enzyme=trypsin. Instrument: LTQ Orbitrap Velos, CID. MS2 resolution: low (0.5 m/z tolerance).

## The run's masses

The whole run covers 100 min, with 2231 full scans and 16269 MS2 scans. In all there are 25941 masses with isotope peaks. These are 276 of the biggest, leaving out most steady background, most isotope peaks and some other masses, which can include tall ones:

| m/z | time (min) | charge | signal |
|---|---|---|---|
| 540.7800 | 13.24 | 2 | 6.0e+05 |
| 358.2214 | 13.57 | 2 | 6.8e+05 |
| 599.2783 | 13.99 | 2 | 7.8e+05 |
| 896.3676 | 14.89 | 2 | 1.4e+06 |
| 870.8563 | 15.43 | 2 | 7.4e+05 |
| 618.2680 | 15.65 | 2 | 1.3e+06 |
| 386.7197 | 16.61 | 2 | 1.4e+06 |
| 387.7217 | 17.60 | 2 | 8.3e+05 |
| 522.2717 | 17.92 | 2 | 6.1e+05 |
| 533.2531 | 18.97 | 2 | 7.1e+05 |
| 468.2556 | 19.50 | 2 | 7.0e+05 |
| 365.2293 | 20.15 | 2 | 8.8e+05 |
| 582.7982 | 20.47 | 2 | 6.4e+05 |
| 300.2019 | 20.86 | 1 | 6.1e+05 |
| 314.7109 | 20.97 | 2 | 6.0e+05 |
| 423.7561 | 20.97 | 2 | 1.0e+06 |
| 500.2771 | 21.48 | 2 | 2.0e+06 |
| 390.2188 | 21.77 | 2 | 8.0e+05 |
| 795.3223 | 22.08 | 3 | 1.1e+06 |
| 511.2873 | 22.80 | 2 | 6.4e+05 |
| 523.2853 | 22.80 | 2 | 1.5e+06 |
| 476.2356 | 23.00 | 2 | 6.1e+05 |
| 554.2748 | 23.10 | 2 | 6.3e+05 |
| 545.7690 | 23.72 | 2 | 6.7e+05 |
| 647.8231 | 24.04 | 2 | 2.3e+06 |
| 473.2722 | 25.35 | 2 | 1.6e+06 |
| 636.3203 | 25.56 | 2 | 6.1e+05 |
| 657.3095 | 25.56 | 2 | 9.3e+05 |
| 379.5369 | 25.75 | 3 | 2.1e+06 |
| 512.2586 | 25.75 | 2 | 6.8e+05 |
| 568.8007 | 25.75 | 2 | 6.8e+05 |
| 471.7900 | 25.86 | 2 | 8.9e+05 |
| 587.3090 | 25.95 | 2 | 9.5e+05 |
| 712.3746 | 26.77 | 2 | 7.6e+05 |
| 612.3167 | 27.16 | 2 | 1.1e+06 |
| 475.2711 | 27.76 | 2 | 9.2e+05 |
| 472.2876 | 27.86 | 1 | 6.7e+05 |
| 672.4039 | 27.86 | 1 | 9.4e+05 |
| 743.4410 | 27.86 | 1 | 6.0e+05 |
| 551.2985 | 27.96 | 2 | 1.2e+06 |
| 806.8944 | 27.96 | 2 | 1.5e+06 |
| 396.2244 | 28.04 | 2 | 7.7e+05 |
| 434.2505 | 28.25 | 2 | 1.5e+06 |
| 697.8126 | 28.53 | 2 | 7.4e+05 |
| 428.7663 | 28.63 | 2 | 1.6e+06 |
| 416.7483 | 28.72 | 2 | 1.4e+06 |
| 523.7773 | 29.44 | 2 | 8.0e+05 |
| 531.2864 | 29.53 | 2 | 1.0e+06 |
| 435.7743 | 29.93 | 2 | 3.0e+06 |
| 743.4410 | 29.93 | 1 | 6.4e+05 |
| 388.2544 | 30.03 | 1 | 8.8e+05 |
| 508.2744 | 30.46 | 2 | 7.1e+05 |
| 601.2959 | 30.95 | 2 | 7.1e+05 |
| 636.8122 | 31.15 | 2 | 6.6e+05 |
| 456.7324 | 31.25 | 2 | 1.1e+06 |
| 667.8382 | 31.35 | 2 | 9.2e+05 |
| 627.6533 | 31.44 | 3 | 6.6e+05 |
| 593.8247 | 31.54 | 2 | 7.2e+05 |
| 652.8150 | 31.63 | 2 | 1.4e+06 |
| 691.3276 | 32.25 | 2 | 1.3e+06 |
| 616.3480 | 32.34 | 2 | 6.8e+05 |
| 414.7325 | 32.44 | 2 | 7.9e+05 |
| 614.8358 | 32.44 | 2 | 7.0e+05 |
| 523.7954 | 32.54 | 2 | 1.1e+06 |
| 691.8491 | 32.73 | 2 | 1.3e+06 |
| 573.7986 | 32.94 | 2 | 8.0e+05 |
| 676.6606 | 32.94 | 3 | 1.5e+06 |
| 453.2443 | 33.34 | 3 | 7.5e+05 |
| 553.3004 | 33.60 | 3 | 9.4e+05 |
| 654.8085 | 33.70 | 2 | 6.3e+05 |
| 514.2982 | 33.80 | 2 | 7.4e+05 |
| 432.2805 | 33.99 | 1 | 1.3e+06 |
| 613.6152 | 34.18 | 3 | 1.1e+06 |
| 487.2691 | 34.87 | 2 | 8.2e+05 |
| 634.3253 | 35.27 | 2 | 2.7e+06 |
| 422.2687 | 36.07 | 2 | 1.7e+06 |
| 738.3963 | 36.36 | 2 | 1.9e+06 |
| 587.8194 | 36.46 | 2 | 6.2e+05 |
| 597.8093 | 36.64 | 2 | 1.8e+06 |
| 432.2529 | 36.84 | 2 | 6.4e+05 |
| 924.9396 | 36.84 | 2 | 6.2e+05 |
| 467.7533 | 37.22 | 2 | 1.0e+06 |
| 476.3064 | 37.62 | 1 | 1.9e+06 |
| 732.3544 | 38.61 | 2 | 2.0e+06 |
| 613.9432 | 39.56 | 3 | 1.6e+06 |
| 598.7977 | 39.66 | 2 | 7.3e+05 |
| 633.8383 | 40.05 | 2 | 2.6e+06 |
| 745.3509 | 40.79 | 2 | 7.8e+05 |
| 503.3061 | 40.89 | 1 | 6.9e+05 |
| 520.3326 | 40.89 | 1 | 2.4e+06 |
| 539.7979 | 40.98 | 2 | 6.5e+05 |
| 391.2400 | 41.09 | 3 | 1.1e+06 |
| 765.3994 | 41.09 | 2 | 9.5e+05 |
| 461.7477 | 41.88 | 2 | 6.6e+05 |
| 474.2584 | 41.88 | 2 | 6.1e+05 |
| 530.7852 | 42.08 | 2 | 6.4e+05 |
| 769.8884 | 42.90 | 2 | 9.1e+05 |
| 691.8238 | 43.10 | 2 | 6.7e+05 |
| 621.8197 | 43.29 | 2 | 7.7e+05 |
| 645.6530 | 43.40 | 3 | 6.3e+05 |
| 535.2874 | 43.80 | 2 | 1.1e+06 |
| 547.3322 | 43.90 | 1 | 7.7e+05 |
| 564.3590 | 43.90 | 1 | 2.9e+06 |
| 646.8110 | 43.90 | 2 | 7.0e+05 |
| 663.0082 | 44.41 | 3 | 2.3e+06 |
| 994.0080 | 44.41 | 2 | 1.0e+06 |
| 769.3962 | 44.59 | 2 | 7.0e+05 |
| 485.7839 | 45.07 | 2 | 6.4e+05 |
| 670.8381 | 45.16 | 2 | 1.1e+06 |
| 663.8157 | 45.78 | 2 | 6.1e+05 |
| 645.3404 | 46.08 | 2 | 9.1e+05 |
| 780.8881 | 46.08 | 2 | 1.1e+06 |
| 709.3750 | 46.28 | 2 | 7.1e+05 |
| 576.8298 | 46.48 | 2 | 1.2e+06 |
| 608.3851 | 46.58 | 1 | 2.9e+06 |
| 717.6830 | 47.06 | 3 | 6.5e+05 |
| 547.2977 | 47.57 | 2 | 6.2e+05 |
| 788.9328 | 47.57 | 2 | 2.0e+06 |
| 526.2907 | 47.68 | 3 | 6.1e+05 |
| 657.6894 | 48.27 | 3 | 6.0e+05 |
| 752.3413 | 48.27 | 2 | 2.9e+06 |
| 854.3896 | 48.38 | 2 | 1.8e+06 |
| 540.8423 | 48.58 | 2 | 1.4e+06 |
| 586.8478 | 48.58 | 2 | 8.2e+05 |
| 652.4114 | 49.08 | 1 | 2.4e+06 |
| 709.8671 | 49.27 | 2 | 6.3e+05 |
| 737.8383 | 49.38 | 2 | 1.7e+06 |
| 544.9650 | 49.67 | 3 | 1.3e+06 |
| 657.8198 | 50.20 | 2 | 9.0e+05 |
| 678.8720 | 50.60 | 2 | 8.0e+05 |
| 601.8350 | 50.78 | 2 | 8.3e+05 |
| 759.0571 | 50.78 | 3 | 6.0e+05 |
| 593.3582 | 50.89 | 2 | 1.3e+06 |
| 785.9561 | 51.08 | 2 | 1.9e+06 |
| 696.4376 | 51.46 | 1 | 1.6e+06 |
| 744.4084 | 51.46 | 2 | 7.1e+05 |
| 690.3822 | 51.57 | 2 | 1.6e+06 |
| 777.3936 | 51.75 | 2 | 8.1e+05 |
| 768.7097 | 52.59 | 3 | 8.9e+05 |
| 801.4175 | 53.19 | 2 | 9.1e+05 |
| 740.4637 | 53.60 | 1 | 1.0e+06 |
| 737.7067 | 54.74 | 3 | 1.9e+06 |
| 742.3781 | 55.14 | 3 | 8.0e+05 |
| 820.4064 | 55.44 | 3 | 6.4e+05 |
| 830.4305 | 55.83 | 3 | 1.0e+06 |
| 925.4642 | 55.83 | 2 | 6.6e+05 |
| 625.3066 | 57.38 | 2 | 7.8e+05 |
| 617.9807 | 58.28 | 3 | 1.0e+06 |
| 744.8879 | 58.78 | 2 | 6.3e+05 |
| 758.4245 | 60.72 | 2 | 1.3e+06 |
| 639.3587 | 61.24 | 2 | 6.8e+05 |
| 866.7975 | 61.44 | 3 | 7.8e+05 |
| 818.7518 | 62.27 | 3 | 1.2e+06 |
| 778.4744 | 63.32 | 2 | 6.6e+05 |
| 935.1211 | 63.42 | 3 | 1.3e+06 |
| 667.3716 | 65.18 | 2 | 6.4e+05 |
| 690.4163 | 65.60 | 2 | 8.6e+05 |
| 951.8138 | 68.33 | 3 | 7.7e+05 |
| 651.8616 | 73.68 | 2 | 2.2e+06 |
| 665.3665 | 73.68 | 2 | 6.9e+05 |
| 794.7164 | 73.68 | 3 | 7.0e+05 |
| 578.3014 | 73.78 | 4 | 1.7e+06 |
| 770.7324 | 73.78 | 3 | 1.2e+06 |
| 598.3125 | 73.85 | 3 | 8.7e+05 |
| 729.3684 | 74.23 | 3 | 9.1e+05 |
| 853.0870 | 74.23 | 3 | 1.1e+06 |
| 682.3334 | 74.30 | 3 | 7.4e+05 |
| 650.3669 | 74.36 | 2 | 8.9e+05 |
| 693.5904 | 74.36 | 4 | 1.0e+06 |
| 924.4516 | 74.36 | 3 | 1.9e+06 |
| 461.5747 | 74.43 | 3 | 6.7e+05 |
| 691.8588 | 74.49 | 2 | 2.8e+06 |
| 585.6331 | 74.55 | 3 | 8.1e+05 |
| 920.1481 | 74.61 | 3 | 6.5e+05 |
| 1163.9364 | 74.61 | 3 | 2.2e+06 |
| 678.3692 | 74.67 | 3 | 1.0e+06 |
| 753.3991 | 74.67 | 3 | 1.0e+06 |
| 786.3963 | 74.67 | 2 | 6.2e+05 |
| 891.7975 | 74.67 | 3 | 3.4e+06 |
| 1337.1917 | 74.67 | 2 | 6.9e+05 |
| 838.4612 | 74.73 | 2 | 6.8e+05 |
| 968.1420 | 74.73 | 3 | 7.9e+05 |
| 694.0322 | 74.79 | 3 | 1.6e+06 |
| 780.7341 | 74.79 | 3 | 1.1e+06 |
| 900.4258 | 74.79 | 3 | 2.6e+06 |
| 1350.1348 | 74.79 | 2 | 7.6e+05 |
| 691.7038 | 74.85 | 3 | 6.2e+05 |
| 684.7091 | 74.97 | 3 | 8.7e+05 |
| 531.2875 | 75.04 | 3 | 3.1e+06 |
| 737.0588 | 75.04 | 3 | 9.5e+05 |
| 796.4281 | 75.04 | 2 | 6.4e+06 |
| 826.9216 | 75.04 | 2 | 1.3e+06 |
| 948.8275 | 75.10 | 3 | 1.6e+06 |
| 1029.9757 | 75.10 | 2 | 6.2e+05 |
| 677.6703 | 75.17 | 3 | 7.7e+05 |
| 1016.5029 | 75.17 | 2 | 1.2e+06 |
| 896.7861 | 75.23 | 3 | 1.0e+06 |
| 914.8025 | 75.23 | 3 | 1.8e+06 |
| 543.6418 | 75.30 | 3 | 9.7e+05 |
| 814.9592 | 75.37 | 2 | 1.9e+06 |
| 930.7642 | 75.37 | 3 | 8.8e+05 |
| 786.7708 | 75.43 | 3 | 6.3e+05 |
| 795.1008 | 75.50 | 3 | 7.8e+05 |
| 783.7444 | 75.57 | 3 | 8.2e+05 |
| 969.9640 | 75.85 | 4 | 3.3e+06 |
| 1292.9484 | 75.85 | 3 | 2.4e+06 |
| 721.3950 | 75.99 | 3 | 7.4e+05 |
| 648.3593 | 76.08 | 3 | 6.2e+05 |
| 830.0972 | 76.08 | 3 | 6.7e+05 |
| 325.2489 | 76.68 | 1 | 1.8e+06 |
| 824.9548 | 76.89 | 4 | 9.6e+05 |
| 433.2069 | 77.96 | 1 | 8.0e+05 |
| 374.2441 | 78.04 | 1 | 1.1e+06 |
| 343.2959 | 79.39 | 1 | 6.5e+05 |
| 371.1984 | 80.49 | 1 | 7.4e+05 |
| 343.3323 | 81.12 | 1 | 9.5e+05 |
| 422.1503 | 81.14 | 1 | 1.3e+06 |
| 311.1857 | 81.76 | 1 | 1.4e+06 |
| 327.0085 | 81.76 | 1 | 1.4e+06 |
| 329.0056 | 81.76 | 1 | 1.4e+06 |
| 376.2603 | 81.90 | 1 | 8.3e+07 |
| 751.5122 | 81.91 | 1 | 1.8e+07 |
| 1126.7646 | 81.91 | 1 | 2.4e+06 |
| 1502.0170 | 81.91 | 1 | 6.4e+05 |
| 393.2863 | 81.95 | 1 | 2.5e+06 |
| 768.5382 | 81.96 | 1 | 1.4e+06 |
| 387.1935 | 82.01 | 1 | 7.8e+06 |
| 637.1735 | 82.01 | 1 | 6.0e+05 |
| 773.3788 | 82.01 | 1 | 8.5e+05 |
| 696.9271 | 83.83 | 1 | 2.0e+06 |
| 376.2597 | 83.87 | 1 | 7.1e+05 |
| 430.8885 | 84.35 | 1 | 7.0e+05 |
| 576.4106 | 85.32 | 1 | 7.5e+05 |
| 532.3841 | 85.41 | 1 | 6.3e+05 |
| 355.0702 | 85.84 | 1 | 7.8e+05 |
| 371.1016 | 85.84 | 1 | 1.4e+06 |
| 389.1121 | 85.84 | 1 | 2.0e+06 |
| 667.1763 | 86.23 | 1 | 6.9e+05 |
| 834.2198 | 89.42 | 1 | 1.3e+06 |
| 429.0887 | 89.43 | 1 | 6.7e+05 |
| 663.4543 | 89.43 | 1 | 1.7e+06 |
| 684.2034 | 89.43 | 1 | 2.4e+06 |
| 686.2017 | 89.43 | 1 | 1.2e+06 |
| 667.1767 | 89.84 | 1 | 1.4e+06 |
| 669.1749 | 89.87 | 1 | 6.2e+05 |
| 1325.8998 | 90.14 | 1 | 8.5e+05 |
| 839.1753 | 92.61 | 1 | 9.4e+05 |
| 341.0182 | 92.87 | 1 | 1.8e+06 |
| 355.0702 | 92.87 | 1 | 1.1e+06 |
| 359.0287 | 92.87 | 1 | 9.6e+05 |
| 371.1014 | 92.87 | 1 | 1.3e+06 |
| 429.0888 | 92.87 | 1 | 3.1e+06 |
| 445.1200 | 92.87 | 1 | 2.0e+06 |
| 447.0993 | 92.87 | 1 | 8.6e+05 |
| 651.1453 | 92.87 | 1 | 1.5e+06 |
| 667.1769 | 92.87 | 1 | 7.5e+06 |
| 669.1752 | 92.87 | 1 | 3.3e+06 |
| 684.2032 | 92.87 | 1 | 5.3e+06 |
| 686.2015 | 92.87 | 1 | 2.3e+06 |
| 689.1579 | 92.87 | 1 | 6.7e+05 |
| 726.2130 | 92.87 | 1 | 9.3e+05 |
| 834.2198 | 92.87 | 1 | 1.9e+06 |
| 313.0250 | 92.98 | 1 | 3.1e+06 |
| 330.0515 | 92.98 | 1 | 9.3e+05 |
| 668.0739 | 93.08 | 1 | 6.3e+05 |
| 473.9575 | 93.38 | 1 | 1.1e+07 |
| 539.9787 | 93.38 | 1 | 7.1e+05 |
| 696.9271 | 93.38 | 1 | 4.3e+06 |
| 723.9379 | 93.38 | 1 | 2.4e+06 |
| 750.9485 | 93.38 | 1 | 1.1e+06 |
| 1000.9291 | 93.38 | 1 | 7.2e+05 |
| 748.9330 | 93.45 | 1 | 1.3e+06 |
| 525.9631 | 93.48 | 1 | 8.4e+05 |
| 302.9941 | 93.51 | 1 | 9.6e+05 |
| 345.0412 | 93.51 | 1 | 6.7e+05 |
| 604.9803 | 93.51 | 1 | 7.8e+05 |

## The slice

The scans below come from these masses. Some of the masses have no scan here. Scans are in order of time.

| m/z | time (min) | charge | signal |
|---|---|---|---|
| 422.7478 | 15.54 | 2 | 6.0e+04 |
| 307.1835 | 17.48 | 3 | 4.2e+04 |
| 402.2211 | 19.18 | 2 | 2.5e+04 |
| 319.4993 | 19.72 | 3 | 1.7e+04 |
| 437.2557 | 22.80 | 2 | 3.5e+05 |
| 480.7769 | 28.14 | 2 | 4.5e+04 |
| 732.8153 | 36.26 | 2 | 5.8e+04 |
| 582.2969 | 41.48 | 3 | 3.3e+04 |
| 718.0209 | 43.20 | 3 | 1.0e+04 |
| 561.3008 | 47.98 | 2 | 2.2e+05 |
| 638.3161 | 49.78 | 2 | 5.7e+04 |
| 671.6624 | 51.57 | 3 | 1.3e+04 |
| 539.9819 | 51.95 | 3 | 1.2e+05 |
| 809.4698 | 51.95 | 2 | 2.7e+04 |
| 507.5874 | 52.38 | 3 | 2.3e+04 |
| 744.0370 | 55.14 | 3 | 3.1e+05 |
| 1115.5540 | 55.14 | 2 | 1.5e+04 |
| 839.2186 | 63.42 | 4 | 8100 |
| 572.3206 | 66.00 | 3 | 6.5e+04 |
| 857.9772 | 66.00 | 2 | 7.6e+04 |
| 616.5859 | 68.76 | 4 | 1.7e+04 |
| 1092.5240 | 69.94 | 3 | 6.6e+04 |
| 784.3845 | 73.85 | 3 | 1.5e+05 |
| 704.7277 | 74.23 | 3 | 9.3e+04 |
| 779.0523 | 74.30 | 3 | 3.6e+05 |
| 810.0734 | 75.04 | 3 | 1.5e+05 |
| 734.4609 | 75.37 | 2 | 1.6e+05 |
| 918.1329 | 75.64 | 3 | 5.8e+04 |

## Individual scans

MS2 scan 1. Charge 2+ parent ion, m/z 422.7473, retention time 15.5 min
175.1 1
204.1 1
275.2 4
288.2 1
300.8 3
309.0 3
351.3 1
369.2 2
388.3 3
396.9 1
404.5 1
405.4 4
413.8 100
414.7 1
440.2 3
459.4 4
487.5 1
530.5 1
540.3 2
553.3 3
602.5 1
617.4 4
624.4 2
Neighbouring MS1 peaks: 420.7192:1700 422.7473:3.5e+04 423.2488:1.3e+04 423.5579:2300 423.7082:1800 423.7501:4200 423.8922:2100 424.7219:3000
Annotation: 275.2 y3; 388.3 y4; 459.4 y5; 617.4 y7; 369.2 b4-NH3; 440.2 b5-NH3; 553.3 b6-NH3; 413.8 p-H2O^2
Potential peptides:
  QVSAALAGK	almost certain, 99%

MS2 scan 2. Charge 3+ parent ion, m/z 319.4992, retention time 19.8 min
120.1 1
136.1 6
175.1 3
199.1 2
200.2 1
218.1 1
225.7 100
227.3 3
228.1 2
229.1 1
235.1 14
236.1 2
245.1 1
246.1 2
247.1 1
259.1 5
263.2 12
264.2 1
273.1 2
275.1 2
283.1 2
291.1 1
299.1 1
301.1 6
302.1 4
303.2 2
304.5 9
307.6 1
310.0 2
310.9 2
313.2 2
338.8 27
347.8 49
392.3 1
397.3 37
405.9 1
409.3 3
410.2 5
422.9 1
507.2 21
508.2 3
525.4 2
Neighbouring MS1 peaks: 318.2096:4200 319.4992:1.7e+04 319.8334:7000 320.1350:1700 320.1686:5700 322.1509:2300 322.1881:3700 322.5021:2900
Annotation: 175.1 y1; 225.7 y3^2; 283.1 y4^2; 347.8 y5^2; 397.3 y6^2; 263.2 b2; 507.2 b4; 338.8 y5-H2O^2; 235.1 a2; 508.2 b4 isotope
Potential peptides:
  YVEDFKR	almost certain, 99%

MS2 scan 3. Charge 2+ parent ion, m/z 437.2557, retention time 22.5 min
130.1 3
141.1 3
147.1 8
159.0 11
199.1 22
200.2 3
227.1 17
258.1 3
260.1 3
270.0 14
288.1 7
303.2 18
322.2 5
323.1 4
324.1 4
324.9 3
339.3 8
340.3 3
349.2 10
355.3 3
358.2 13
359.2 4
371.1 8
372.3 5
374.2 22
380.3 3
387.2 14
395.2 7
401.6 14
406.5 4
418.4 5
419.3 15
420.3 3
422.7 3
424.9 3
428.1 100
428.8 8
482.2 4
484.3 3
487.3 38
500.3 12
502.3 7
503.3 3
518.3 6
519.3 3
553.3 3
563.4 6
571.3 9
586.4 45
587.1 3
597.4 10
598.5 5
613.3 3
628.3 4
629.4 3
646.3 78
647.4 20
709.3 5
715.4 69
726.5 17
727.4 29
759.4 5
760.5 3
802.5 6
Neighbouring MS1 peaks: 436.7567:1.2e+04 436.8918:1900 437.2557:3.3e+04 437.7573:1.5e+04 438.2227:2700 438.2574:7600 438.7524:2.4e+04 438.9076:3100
Annotation: 147.1 y1; 303.2 y3; 374.2 y4; 487.3 y5; 586.4 y6; 715.4 y7; 358.2 y7^2; 802.5 y8; 401.6 y8^2; 159.0 b2; 288.1 b3; 387.2 b4; 500.3 b5; 571.3 b6; 628.3 b7; 727.4 b8; 130.1 y1-NH3; 349.2 y7-H2O^2; 141.1 b2-H2O; 270.0 b3-H2O; 482.2 b5-H2O; 553.3 b6-H2O; 260.1 a3; 428.1 p-H2O^2
Potential peptides:
  ASEVLAGVK	almost certain, 99%

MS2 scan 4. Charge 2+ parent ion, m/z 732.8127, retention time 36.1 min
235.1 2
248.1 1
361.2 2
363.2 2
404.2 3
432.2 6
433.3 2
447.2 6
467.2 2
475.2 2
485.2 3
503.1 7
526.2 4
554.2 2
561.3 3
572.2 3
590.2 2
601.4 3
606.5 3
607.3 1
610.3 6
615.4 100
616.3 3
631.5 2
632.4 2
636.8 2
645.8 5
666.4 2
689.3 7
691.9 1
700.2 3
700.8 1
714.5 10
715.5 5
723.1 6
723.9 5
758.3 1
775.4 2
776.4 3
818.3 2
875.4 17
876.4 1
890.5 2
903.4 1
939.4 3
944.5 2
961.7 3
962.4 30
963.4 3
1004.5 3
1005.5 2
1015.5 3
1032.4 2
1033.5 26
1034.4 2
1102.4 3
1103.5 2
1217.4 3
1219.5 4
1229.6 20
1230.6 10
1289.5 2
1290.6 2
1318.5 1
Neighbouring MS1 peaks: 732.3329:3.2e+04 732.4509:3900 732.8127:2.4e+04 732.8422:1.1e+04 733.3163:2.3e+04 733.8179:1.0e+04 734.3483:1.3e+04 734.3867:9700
Annotation: 248.1 y2; 363.2 y3; 526.2 y4; 689.3 y5; 818.3 y6; 875.4 y7; 962.4 y8; 1033.5 y9; 1219.5 y10; 610.3 y10^2; 645.8 y11^2; 432.2 b4; 503.1 b5; 590.2 b6; 776.4 b8; 939.4 b9; 1102.4 b10; 1217.4 b11; 1318.5 b12; 1015.5 y9-H2O; 485.2 b5-H2O; 572.2 b6-H2O; 758.3 b8-H2O; 404.2 a4; 433.3 b4 isotope; 876.4 y7 isotope; 963.4 y8 isotope; 1034.4 y9 isotope; 1103.5 b10 isotope
Potential peptides:
  SSAWASGEYYDTK	highly likely, 90%

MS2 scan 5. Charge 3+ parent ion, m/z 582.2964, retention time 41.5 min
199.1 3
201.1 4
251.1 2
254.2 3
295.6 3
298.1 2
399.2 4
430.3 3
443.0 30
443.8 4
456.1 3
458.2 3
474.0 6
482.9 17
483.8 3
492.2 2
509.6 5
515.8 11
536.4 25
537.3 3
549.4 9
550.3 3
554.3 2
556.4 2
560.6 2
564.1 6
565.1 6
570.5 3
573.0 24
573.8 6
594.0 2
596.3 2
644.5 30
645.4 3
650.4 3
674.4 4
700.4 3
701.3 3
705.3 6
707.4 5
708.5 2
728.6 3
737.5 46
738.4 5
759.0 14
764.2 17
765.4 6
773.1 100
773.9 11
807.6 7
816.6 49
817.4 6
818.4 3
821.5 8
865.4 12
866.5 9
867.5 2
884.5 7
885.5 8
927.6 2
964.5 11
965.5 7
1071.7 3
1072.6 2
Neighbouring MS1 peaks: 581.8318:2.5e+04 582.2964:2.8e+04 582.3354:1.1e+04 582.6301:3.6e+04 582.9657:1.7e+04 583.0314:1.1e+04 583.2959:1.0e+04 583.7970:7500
Annotation: 705.3 y6; 1071.7 y10; 536.4 y10^2; 594.0 y11^2; 644.5 y12^2; 737.5 y13^2; 773.1 y14^2; 515.8 y14^3; 816.6 y15^2; 201.1 b2; 458.2 b4; 674.4 b6; 927.6 b9; 254.2 b3-H2O; 764.2 y14-H2O^2 or y14-NH3^2; 1072.6 y10 isotope
Potential peptides:
  ISAWTDPGVIN[Deamidated]GEKEK	highly likely, 95%

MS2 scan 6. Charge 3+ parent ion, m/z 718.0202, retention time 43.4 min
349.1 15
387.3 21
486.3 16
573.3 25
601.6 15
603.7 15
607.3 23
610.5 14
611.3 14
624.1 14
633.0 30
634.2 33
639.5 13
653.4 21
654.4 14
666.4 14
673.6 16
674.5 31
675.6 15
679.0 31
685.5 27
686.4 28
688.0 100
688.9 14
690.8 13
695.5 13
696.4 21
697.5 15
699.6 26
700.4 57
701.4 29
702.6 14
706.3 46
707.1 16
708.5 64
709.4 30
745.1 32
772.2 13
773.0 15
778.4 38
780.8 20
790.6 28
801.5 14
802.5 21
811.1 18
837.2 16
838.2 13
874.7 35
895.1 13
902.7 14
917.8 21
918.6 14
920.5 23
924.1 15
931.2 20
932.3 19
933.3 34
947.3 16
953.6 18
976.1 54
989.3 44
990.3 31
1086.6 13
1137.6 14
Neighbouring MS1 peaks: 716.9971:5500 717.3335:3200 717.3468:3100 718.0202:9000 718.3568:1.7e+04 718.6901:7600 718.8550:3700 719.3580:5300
Annotation: 387.3 y3; 486.3 y4; 573.3 y5; 674.5 y6; 802.5 y7; 639.5 y11^2; 688.0 y12^2; 745.1 y13^2; 874.7 y15^2; 953.6 y17^2; 778.4 b7; 790.6 b14^2; 933.3 b17^2; 989.3 b18^2; 924.1 b17-H2O^2; 675.6 y6 isotope
Potential peptides:
  FVASQMNPAQM[Oxidation]EQTSVVIR	almost certain, 99%

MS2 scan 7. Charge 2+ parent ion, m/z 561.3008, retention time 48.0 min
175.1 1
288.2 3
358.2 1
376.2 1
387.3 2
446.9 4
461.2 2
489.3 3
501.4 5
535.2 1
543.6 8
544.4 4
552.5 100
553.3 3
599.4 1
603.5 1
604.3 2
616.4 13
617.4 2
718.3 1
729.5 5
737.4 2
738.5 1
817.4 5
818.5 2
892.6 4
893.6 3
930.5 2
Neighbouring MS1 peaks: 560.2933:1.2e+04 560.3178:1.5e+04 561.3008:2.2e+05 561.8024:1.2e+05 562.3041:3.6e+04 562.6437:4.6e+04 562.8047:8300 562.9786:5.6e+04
Annotation: 288.2 y2; 387.3 y3; 501.4 y4; 616.4 y5; 729.5 y6; 892.6 y7; 446.9 y7^2; 376.2 b3-NH3; 489.3 b4-NH3; 604.3 b5-NH3; 718.3 b6-NH3; 817.4 b7-NH3; 930.5 b8-NH3; 552.5 p-H2O^2; 617.4 y5 isotope; 818.5 b7-NH3 isotope; 893.6 y7 isotope
Potential peptides:
  QTYLDNVLR	almost certain, 99%

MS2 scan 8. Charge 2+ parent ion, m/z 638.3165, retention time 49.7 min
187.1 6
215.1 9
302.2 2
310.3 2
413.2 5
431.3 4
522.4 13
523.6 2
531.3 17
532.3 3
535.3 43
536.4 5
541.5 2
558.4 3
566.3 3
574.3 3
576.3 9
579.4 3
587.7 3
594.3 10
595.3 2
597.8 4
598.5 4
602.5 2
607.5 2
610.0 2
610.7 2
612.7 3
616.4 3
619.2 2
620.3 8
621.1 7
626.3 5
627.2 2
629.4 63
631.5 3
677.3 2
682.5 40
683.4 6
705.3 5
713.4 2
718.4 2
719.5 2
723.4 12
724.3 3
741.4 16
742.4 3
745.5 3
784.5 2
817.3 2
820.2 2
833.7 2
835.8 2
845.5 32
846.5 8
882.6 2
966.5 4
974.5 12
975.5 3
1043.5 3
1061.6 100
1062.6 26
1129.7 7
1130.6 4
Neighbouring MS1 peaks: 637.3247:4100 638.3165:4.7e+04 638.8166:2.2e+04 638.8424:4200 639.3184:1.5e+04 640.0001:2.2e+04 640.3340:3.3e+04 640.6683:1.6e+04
Annotation: 310.3 y2; 535.3 y4; 682.5 y5; 845.5 y6; 974.5 y7; 1061.6 y8; 531.3 y8^2; 215.1 b2; 302.2 b3; 431.3 b4; 594.3 b5; 741.4 b6; 966.5 b8; 1129.7 b9; 1043.5 y8-H2O; 522.4 y8-H2O^2; 413.2 b4-H2O; 576.3 b5-H2O; 723.4 b6-H2O; 713.4 a6; 629.4 p-H2O^2; 536.4 y4 isotope; 595.3 b5 isotope; 683.4 y5 isotope; 724.3 b6-H2O isotope; 742.4 b6 isotope; 846.5 y6 isotope; 975.5 y7 isotope; 1062.6 y8 isotope; 1130.6 b9 isotope
Potential peptides:
  TLSEYFPQYK	almost certain, 99%

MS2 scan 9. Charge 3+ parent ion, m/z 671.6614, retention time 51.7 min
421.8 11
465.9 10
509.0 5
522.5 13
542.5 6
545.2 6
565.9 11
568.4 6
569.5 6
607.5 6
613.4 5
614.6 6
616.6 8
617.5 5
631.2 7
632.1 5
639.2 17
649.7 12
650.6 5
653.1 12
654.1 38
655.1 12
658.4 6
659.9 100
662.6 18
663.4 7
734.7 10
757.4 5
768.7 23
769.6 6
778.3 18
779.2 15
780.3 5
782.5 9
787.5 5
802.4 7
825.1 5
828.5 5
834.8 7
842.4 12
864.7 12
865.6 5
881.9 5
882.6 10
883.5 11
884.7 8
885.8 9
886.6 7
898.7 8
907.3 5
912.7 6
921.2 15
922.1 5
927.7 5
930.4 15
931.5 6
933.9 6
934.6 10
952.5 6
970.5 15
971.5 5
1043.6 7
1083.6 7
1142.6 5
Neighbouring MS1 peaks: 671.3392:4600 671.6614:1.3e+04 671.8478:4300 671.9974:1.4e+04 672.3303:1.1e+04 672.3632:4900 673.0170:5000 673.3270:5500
Annotation: 782.5 y6; 883.5 y7; 970.5 y8; 1083.6 y9; 542.5 y9^2; 568.4 b4; 639.2 b5; 802.4 b6; 930.4 b7; 465.9 b7^2; 1043.6 b8; 522.5 b8^2; 565.9 b9^2; 898.7 b14^2; 884.7 y7 isotope; 931.5 b7 isotope; 971.5 y8 isotope
Potential peptides:
  KEFYAYQISTNTWYAK	almost certain, 99%

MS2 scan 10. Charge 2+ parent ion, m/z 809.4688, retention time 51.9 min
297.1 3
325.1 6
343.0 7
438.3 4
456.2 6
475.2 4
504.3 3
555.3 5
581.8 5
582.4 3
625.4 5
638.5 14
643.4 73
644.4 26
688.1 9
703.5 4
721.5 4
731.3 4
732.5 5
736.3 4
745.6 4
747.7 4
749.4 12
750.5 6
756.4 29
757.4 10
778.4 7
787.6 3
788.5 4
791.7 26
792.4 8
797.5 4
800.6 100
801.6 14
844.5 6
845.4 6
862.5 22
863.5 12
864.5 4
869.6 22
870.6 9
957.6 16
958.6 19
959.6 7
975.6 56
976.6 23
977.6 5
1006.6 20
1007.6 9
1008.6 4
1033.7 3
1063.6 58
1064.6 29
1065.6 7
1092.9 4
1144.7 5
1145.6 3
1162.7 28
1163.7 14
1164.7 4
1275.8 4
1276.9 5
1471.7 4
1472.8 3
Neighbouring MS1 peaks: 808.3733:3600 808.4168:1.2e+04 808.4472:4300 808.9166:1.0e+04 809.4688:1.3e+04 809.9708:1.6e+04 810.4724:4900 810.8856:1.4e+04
Annotation: 475.2 y5; 643.4 y7; 756.4 y8; 869.6 y9; 1006.6 y10; 1063.6 y11; 1162.7 y12; 581.8 y12^2; 1275.8 y13; 638.5 y13^2; 688.1 y14^2; 343.0 b3; 456.2 b4; 555.3 b5; 749.4 b7; 862.5 b8; 975.6 b9; 625.4 y7-H2O; 1144.7 y12-H2O; 325.1 b3-H2O; 438.3 b4-H2O; 731.3 b7-H2O; 732.5 b7-NH3; 844.5 b8-H2O; 957.6 b9-H2O; 958.6 b9-NH3; 721.5 a7; 800.6 p-H2O^2; 644.4 y7 isotope; 750.5 b7 isotope; 757.4 y8 isotope; 863.5 b8 isotope; 870.6 y9 isotope; 959.6 b9-NH3 isotope; 976.6 b9 isotope; 1007.6 y10 isotope; 1064.6 y11 isotope; 1163.7 y12 isotope
Potential peptides:
  ENVIVGHLIPAGTGLK	almost certain, 99%

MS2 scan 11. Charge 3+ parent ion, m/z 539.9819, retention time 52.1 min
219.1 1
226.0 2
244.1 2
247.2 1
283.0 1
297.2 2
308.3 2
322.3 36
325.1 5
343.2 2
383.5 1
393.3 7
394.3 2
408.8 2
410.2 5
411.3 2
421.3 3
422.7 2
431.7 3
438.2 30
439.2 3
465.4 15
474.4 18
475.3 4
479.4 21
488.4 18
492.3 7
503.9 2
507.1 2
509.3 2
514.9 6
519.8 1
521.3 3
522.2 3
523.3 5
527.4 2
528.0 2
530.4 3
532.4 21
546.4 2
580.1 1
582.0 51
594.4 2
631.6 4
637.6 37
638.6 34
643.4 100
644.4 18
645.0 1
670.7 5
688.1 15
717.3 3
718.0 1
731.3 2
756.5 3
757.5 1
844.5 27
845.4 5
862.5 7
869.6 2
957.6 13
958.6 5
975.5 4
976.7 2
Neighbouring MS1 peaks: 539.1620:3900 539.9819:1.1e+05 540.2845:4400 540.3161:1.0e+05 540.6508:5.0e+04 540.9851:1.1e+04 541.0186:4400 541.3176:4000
The same neutral mass as scan 10, at another charge and at about the same time. The peaks in common include that scan's b3, b8, b9, y7, y8, y9, y12^2 and y14^2.
Annotation: 546.4 y6; 643.4 y7; 322.3 y7^2; 756.5 y8; 869.6 y9; 503.9 y10^2; 532.4 y11^2; 582.0 y12^2; 688.1 y14^2; 343.2 b3; 862.5 b8; 431.7 b8^2; 975.5 b9; 488.4 b9^2; 325.1 b3-H2O; 438.2 b4-H2O; 844.5 b8-H2O; 957.6 b9-H2O; 479.4 b9-H2O^2; 644.4 y7 isotope; 757.5 y8 isotope; 845.4 b8-H2O isotope; 976.7 b9 isotope
Potential peptides:
  ENVIVGHLIPAGTGLK	almost certain, 99%

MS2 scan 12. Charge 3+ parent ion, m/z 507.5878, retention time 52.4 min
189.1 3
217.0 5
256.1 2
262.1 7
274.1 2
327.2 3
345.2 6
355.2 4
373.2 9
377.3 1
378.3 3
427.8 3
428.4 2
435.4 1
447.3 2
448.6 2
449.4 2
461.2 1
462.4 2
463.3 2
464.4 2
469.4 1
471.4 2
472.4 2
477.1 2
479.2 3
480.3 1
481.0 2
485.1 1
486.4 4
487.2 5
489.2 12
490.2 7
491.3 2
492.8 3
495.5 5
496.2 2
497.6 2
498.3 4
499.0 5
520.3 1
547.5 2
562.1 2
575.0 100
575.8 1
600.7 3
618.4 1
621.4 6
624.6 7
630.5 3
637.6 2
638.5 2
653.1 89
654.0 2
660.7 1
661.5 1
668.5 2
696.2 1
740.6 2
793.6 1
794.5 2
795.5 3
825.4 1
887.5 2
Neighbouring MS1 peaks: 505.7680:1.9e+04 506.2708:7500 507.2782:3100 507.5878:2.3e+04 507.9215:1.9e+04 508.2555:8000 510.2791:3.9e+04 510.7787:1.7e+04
Annotation: 262.1 y2; 378.3 y7^2; 427.8 y8^2; 575.0 y10^2; 624.6 y11^2; 653.1 y12^2; 217.0 b2; 373.2 b4; 630.5 b12^2; 256.1 b3-H2O; 355.2 b4-H2O
Potential peptides:
  DTGVFFVHAGIDSR	almost certain, 99%

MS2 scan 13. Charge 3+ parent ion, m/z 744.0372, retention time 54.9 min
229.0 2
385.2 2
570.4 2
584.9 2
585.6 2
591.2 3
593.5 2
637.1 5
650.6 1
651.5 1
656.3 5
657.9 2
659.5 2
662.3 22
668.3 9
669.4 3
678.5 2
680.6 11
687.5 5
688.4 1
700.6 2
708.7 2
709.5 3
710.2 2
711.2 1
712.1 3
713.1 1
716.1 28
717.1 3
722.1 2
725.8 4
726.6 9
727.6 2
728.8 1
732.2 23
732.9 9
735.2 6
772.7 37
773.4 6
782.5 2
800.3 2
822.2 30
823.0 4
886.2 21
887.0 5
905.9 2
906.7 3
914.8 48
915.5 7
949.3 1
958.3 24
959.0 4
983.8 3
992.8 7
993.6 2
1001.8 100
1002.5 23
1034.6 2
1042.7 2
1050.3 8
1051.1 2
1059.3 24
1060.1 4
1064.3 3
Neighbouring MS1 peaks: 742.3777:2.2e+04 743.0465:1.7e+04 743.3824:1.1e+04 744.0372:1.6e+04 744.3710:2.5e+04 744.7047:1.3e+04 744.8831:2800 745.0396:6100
Annotation: 593.5 y10^2; 637.1 y11^2; 680.6 y12^2; 716.1 y13^2; 772.7 y14^2; 822.2 y15^2; 886.2 y16^2; 914.8 y17^2; 1001.8 y19^2; 668.3 y19^3; 1059.3 y20^2; 229.0 b2; 687.5 b7; 800.3 b8; 1042.7 b20^2; 662.3 y19-H2O^3 or y19-NH3^3; 958.3 y18^2 or b10; 688.4 b7 isotope
Potential peptides:
  LDSSGQVIASSYRDFTAVGEK	almost certain, 99%

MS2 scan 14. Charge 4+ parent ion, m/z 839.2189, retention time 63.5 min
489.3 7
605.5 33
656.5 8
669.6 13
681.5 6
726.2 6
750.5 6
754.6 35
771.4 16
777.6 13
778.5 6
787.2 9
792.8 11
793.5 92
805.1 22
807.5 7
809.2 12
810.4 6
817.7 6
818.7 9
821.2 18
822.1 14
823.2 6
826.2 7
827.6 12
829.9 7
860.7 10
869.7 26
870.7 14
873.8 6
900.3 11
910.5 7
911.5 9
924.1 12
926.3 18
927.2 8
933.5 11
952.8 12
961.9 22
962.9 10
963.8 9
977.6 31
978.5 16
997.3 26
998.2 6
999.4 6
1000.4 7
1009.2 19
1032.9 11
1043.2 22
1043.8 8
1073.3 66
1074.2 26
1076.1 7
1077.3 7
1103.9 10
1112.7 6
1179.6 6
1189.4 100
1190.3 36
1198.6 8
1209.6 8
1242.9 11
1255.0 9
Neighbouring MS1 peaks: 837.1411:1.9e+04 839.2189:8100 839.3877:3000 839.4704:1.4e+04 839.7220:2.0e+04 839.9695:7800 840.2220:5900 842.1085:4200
Annotation: 656.5 y6; 771.4 y7; 999.4 y9; 1112.7 y10; 1209.6 y11; 605.5 y11^2; 669.6 y12^2; 754.6 y14^2; 805.1 y15^2; 869.7 y16^2; 926.3 y17^2; 961.9 y18^2; 997.3 y19^2; 1032.9 y20^2; 1076.1 y21^2; 1189.4 y23^2; 793.5 y23^3; 1043.2 y32^3; 777.6 b9; 977.6 b11; 489.3 b11^2; 681.5 b15^2; 809.2 b18^2; 924.1 b20^2; 1009.2 b22^2; 1073.3 b23^2; 1242.9 b26^2; 900.3 b28^3; 933.5 b29^3; 952.8 b21^2 or y18-H2O^2; 778.5 b9 isotope; 978.5 b11 isotope
Potential peptides:
  VKPAAPAAAAEPESAAALETGLKPLEVDVPITVK	almost certain, 99%

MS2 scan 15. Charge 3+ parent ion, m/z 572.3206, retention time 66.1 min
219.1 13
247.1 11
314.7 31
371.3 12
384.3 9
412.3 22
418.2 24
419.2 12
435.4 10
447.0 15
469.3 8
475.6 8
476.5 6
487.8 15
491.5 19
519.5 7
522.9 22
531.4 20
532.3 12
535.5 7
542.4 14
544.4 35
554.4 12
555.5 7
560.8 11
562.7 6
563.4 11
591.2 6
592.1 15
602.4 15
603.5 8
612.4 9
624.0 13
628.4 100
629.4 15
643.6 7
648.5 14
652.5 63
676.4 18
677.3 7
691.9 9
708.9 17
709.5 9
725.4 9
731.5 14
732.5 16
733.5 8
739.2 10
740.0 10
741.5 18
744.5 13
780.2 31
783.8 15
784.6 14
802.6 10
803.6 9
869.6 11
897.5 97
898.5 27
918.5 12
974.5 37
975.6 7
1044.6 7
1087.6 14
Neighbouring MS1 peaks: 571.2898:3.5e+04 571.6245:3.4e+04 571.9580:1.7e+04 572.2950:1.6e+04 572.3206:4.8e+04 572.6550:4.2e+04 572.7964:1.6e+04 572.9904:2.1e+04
Annotation: 418.2 y3; 531.4 y4; 628.4 y5; 314.7 y5^2; 741.5 y6; 371.3 y6^2; 869.6 y7; 435.4 y7^2; 542.4 y9^2; 624.0 y10^2; 652.5 y11^2; 708.9 y12^2; 744.5 y13^2; 780.2 y14^2; 412.3 b5; 469.3 b6; 974.5 b10; 487.8 b10^2; 1087.6 b11; 544.4 b11^2; 643.6 y11-H2O^2; 535.5 b11-H2O^2; 384.3 a5; 629.4 y5 isotope; 975.6 b10 isotope
Potential peptides:
  GVAALGYTLQLPLQDR	almost certain, 99%

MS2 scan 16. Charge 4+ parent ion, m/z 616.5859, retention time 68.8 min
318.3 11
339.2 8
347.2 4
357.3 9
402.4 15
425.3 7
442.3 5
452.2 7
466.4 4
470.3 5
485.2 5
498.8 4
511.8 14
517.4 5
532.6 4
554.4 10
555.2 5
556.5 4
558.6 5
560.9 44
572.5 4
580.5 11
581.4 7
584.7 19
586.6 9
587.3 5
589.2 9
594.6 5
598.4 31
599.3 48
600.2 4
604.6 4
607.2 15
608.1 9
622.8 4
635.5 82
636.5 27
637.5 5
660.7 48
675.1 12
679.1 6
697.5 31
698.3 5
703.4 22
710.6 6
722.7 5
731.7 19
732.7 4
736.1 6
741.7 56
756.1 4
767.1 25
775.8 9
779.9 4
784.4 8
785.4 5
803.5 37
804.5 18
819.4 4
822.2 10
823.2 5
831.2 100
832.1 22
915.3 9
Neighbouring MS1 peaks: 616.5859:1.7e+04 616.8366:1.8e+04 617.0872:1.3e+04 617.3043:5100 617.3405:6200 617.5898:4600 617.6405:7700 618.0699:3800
Annotation: 425.3 y3; 635.5 y5; 318.3 y5^2; 803.5 y7; 402.4 y7^2; 679.1 y12^2; 560.9 y14^3; 599.3 y15^3; 660.7 y17^3; 703.4 y18^3; 741.7 y19^3; 357.3 b4; 485.2 b5; 598.4 b6; 784.4 b8; 554.4 b10^2; 675.1 b12^2; 731.7 b13^2; 767.1 b14^2; 831.2 b15^2; 915.3 b17^2; 339.2 b4-H2O; 580.5 b6-H2O; 822.2 b15-H2O^2; 636.5 y5 isotope; 804.5 y7 isotope
Potential peptides:
  AGLDQLADWHLQIAQPAPLHLR	almost certain, 99%

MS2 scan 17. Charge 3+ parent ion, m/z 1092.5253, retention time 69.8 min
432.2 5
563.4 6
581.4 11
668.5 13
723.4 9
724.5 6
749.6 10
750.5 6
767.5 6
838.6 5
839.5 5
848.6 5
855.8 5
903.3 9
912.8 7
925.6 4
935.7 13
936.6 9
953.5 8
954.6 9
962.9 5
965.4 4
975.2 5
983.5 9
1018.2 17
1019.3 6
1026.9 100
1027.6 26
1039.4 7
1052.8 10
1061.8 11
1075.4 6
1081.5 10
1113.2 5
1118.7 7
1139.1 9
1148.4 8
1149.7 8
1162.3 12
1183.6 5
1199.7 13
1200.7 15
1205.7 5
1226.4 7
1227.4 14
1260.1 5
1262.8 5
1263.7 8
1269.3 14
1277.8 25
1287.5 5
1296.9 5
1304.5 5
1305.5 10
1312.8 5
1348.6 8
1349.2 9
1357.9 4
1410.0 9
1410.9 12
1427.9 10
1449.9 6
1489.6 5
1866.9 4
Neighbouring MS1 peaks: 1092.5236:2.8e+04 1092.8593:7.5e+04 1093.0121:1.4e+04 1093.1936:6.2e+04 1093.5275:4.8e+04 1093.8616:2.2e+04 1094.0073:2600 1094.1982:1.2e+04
Annotation: none
Potential peptides: no peptide assigned

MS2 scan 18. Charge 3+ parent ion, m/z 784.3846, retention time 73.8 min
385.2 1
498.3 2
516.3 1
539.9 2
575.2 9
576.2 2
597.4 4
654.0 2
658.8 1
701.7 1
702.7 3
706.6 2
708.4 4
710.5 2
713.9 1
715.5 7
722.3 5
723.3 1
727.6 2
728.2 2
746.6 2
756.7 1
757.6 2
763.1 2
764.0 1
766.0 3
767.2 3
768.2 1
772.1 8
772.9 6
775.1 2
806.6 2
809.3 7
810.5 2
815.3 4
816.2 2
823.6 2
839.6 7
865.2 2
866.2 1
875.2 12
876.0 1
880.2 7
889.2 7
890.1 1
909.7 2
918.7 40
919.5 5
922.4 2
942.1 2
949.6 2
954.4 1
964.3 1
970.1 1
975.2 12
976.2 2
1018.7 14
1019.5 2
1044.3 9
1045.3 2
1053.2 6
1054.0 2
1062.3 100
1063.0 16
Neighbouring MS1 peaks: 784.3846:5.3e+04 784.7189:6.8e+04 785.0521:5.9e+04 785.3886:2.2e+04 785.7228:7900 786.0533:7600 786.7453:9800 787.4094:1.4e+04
Annotation: 575.2 y5; 722.3 y6; 809.3 y7; 922.4 y8; 539.9 y9^2; 597.4 y10^2; 654.0 y11^2; 710.5 y12^2; 775.1 y13^2; 839.6 y14^2; 875.2 y15^2; 918.7 y16^2; 975.2 y17^2; 1018.7 y18^2; 1062.3 y19^2; 715.5 b13^2; 772.1 b14^2; 815.3 b15^2; 889.2 b16^2; 498.3 b5-H2O; 576.2 y5 isotope; 723.3 y6 isotope; 810.5 y7 isotope
Potential peptides:
  DISSLSAEELLDRLSM[Oxidation]PSSER	almost certain, 99%

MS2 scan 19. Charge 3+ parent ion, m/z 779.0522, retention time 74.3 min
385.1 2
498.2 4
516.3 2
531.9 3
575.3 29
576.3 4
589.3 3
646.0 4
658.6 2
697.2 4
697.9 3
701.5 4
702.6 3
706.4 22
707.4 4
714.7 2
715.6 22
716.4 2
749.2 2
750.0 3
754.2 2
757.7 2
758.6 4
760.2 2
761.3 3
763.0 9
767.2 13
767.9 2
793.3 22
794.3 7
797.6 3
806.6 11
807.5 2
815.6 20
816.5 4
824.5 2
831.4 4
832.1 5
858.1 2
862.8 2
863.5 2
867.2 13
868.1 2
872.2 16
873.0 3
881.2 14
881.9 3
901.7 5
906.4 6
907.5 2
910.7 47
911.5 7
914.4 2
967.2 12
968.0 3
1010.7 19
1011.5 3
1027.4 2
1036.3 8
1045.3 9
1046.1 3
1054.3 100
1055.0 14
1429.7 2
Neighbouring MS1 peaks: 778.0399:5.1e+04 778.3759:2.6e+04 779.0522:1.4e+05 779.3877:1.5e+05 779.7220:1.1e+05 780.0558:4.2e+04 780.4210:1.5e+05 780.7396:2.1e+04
Relative to scan 18, the neutral mass is about 16.00 Da lighter. Shared peaks include scan 18's b13^2, b15^2 and y5. Moved by the same mass, divided by the ion's charge: that scan's b16^2 to 881.2, y6 to 706.4, y7 to 793.3, y8 to 906.4, y9^2 to 531.9.
Annotation: 575.3 y5; 706.4 y6; 793.3 y7; 906.4 y8; 531.9 y9^2; 589.3 y10^2; 646.0 y11^2; 767.2 y13^2; 831.4 y14^2; 867.2 y15^2; 910.7 y16^2; 967.2 y17^2; 1010.7 y18^2; 1054.3 y19^2; 516.3 b5; 1429.7 b13; 715.6 b13^2; 815.6 b15^2; 881.2 b16^2; 385.1 b4-H2O; 498.2 b5-H2O; 763.0 b14-H2O^2; 806.6 b15-H2O^2; 872.2 b16-H2O^2; 576.3 y5 isotope; 707.4 y6 isotope; 794.3 y7 isotope; 907.5 y8 isotope
Potential peptides:
  DISSLSAEELLDRLSMPSSER	almost certain, 99%

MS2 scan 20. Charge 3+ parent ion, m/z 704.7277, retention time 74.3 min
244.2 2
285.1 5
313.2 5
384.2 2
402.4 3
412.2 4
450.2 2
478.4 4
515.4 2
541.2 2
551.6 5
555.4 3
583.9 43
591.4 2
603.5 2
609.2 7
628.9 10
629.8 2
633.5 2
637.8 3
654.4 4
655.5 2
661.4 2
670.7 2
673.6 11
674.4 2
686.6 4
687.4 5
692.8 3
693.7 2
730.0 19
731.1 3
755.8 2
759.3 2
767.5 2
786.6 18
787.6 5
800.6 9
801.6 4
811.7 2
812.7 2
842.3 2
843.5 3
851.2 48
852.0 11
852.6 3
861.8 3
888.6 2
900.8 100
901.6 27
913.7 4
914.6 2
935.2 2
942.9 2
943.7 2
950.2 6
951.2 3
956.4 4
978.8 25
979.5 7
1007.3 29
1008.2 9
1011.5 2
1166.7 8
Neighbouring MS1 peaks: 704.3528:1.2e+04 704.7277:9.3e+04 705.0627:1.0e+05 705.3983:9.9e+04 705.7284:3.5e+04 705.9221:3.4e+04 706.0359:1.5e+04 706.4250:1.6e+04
Annotation: 603.5 y5; 888.6 y8; 551.6 y10^2; 673.6 y12^2; 730.0 y13^2; 786.6 y14^2; 851.2 y15^2; 900.8 y16^2; 950.2 y17^2; 978.8 y18^2; 1007.3 y19^2; 313.2 b4; 412.2 b5; 654.4 b7; 767.5 b8; 1011.5 b10; 655.5 b7 isotope
Potential peptides:
  VGGVVEIIEDGRDGLLVFPK	almost certain, 99%

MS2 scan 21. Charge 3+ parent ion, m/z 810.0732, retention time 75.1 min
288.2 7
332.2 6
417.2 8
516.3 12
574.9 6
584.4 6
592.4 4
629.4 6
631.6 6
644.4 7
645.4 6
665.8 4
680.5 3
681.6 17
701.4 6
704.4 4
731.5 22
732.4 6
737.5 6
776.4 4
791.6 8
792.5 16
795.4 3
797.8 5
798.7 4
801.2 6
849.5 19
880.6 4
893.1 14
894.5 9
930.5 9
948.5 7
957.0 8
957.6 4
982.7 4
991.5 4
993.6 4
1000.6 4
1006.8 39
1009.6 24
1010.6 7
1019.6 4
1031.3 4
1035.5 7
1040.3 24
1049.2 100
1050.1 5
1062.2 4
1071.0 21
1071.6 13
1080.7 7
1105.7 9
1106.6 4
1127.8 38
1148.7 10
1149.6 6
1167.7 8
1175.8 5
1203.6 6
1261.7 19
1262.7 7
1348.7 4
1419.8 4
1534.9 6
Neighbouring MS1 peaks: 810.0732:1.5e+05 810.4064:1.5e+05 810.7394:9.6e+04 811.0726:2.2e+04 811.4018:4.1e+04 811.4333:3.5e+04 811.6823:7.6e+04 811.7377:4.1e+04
Annotation: 288.2 y2; 417.2 y3; 644.4 y5; 731.5 y6; 894.5 y7; 1009.6 y8; 1080.7 y9; 1167.7 y10; 584.4 y10^2; 1000.6 y18^2; 1049.2 y19^2; 1105.7 y20^2; 332.2 b3; 1035.5 b10; 1148.7 b11; 574.9 b11^2; 1261.7 b12; 1348.7 b13; 1419.8 b14; 1534.9 b15; 893.1 b17^2; 1006.8 b19^2; 1071.0 b20^2; 1127.8 b21^2; 1040.3 y19-H2O^2; 701.4 b14-H2O^2; 1062.2 b20-H2O^2; 516.3 y4 or b5; 849.5 b8 or b16^2; 957.0 y17^2 or b18^2; 732.4 y6 isotope; 1010.6 y8 isotope; 1262.7 b12 isotope
Potential peptides:
  AFLPSEGFDALLSADYSQVELR	almost certain, 99%

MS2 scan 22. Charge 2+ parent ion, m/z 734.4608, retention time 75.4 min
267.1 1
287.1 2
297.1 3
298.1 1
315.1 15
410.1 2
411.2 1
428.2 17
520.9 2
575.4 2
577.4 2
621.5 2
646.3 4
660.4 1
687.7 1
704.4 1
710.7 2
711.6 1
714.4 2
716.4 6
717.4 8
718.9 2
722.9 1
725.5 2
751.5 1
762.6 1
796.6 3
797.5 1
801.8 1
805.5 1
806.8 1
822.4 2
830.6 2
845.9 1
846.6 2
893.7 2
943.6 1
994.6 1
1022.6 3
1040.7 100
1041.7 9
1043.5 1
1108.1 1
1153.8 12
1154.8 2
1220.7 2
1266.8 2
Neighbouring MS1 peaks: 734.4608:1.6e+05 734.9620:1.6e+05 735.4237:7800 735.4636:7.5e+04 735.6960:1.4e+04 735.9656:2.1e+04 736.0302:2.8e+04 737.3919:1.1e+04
Annotation: 575.4 y5; 646.3 y6; 717.4 y7; 830.6 y8; 1040.7 y10; 1153.8 y11; 315.1 b3; 428.2 b4; 822.4 b8; 893.7 b9; 994.6 b10; 1022.6 y10-H2O; 297.1 b3-H2O; 410.1 b4-H2O; 1041.7 y10 isotope; 1154.8 y11 isotope
Potential peptides:
  NSLLPILAATLLTK	almost certain, 99%

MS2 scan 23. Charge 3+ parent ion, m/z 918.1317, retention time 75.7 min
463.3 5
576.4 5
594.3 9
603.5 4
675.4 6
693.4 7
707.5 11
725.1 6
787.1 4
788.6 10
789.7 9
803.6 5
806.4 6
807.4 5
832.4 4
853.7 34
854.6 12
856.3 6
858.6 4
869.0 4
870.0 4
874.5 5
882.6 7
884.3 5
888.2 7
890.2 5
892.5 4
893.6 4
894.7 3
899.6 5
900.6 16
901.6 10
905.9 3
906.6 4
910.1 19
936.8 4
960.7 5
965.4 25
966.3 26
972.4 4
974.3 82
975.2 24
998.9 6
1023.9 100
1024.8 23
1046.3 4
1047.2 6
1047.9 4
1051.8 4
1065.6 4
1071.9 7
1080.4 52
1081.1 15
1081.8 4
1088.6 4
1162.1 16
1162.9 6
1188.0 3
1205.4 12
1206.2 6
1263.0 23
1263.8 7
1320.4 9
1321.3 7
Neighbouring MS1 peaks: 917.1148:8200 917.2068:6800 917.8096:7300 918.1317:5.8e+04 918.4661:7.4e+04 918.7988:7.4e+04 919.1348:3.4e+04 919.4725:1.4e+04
Annotation: 603.5 y5; 1088.6 y9; 725.1 y12^2; 853.7 y14^2; 910.1 y15^2; 974.3 y16^2; 1023.9 y17^2; 1080.4 y18^2; 1162.1 y19^2; 1205.4 y20^2; 1263.0 y21^2; 1320.4 y22^2; 594.3 b5; 707.5 b6; 806.4 b7; 965.4 y16-H2O^2 or y16-NH3^2
Potential peptides:
  IDDSYLVQIEQNFVEQLDKNVSR	almost certain, 99%

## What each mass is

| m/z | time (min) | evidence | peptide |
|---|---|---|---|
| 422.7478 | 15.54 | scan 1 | QVSAALAGK |
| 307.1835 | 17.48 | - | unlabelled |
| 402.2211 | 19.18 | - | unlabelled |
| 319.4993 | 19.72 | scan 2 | YVEDFKR |
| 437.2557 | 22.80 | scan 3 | ASEVLAGVK |
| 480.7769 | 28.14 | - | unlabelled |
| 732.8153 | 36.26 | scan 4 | SSAWASGEYYDTK |
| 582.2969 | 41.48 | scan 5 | ISAWTDPGVIN[Deamidated]GEKEK |
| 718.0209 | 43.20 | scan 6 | FVASQMNPAQM[Oxidation]EQTSVVIR |
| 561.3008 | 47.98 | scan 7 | QTYLDNVLR |
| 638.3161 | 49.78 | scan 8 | TLSEYFPQYK |
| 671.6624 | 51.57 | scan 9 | KEFYAYQISTNTWYAK |
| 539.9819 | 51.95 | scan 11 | ENVIVGHLIPAGTGLK |
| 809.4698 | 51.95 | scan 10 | ENVIVGHLIPAGTGLK |
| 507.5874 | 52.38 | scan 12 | DTGVFFVHAGIDSR |
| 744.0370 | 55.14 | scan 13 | LDSSGQVIASSYRDFTAVGEK |
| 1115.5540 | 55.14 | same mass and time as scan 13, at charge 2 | LDSSGQVIASSYRDFTAVGEK |
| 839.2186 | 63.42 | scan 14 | VKPAAPAAAAEPESAAALETGLKPLEVDVPITVK |
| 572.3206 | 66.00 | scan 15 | GVAALGYTLQLPLQDR |
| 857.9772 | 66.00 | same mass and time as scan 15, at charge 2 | GVAALGYTLQLPLQDR |
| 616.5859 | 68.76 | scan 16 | AGLDQLADWHLQIAQPAPLHLR |
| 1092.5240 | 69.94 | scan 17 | unlabelled |
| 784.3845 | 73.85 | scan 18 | DISSLSAEELLDRLSM[Oxidation]PSSER |
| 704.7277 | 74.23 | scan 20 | VGGVVEIIEDGRDGLLVFPK |
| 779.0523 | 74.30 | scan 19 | DISSLSAEELLDRLSMPSSER |
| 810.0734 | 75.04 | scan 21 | AFLPSEGFDALLSADYSQVELR |
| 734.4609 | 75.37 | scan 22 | NSLLPILAATLLTK |
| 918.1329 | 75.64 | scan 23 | IDDSYLVQIEQNFVEQLDKNVSR |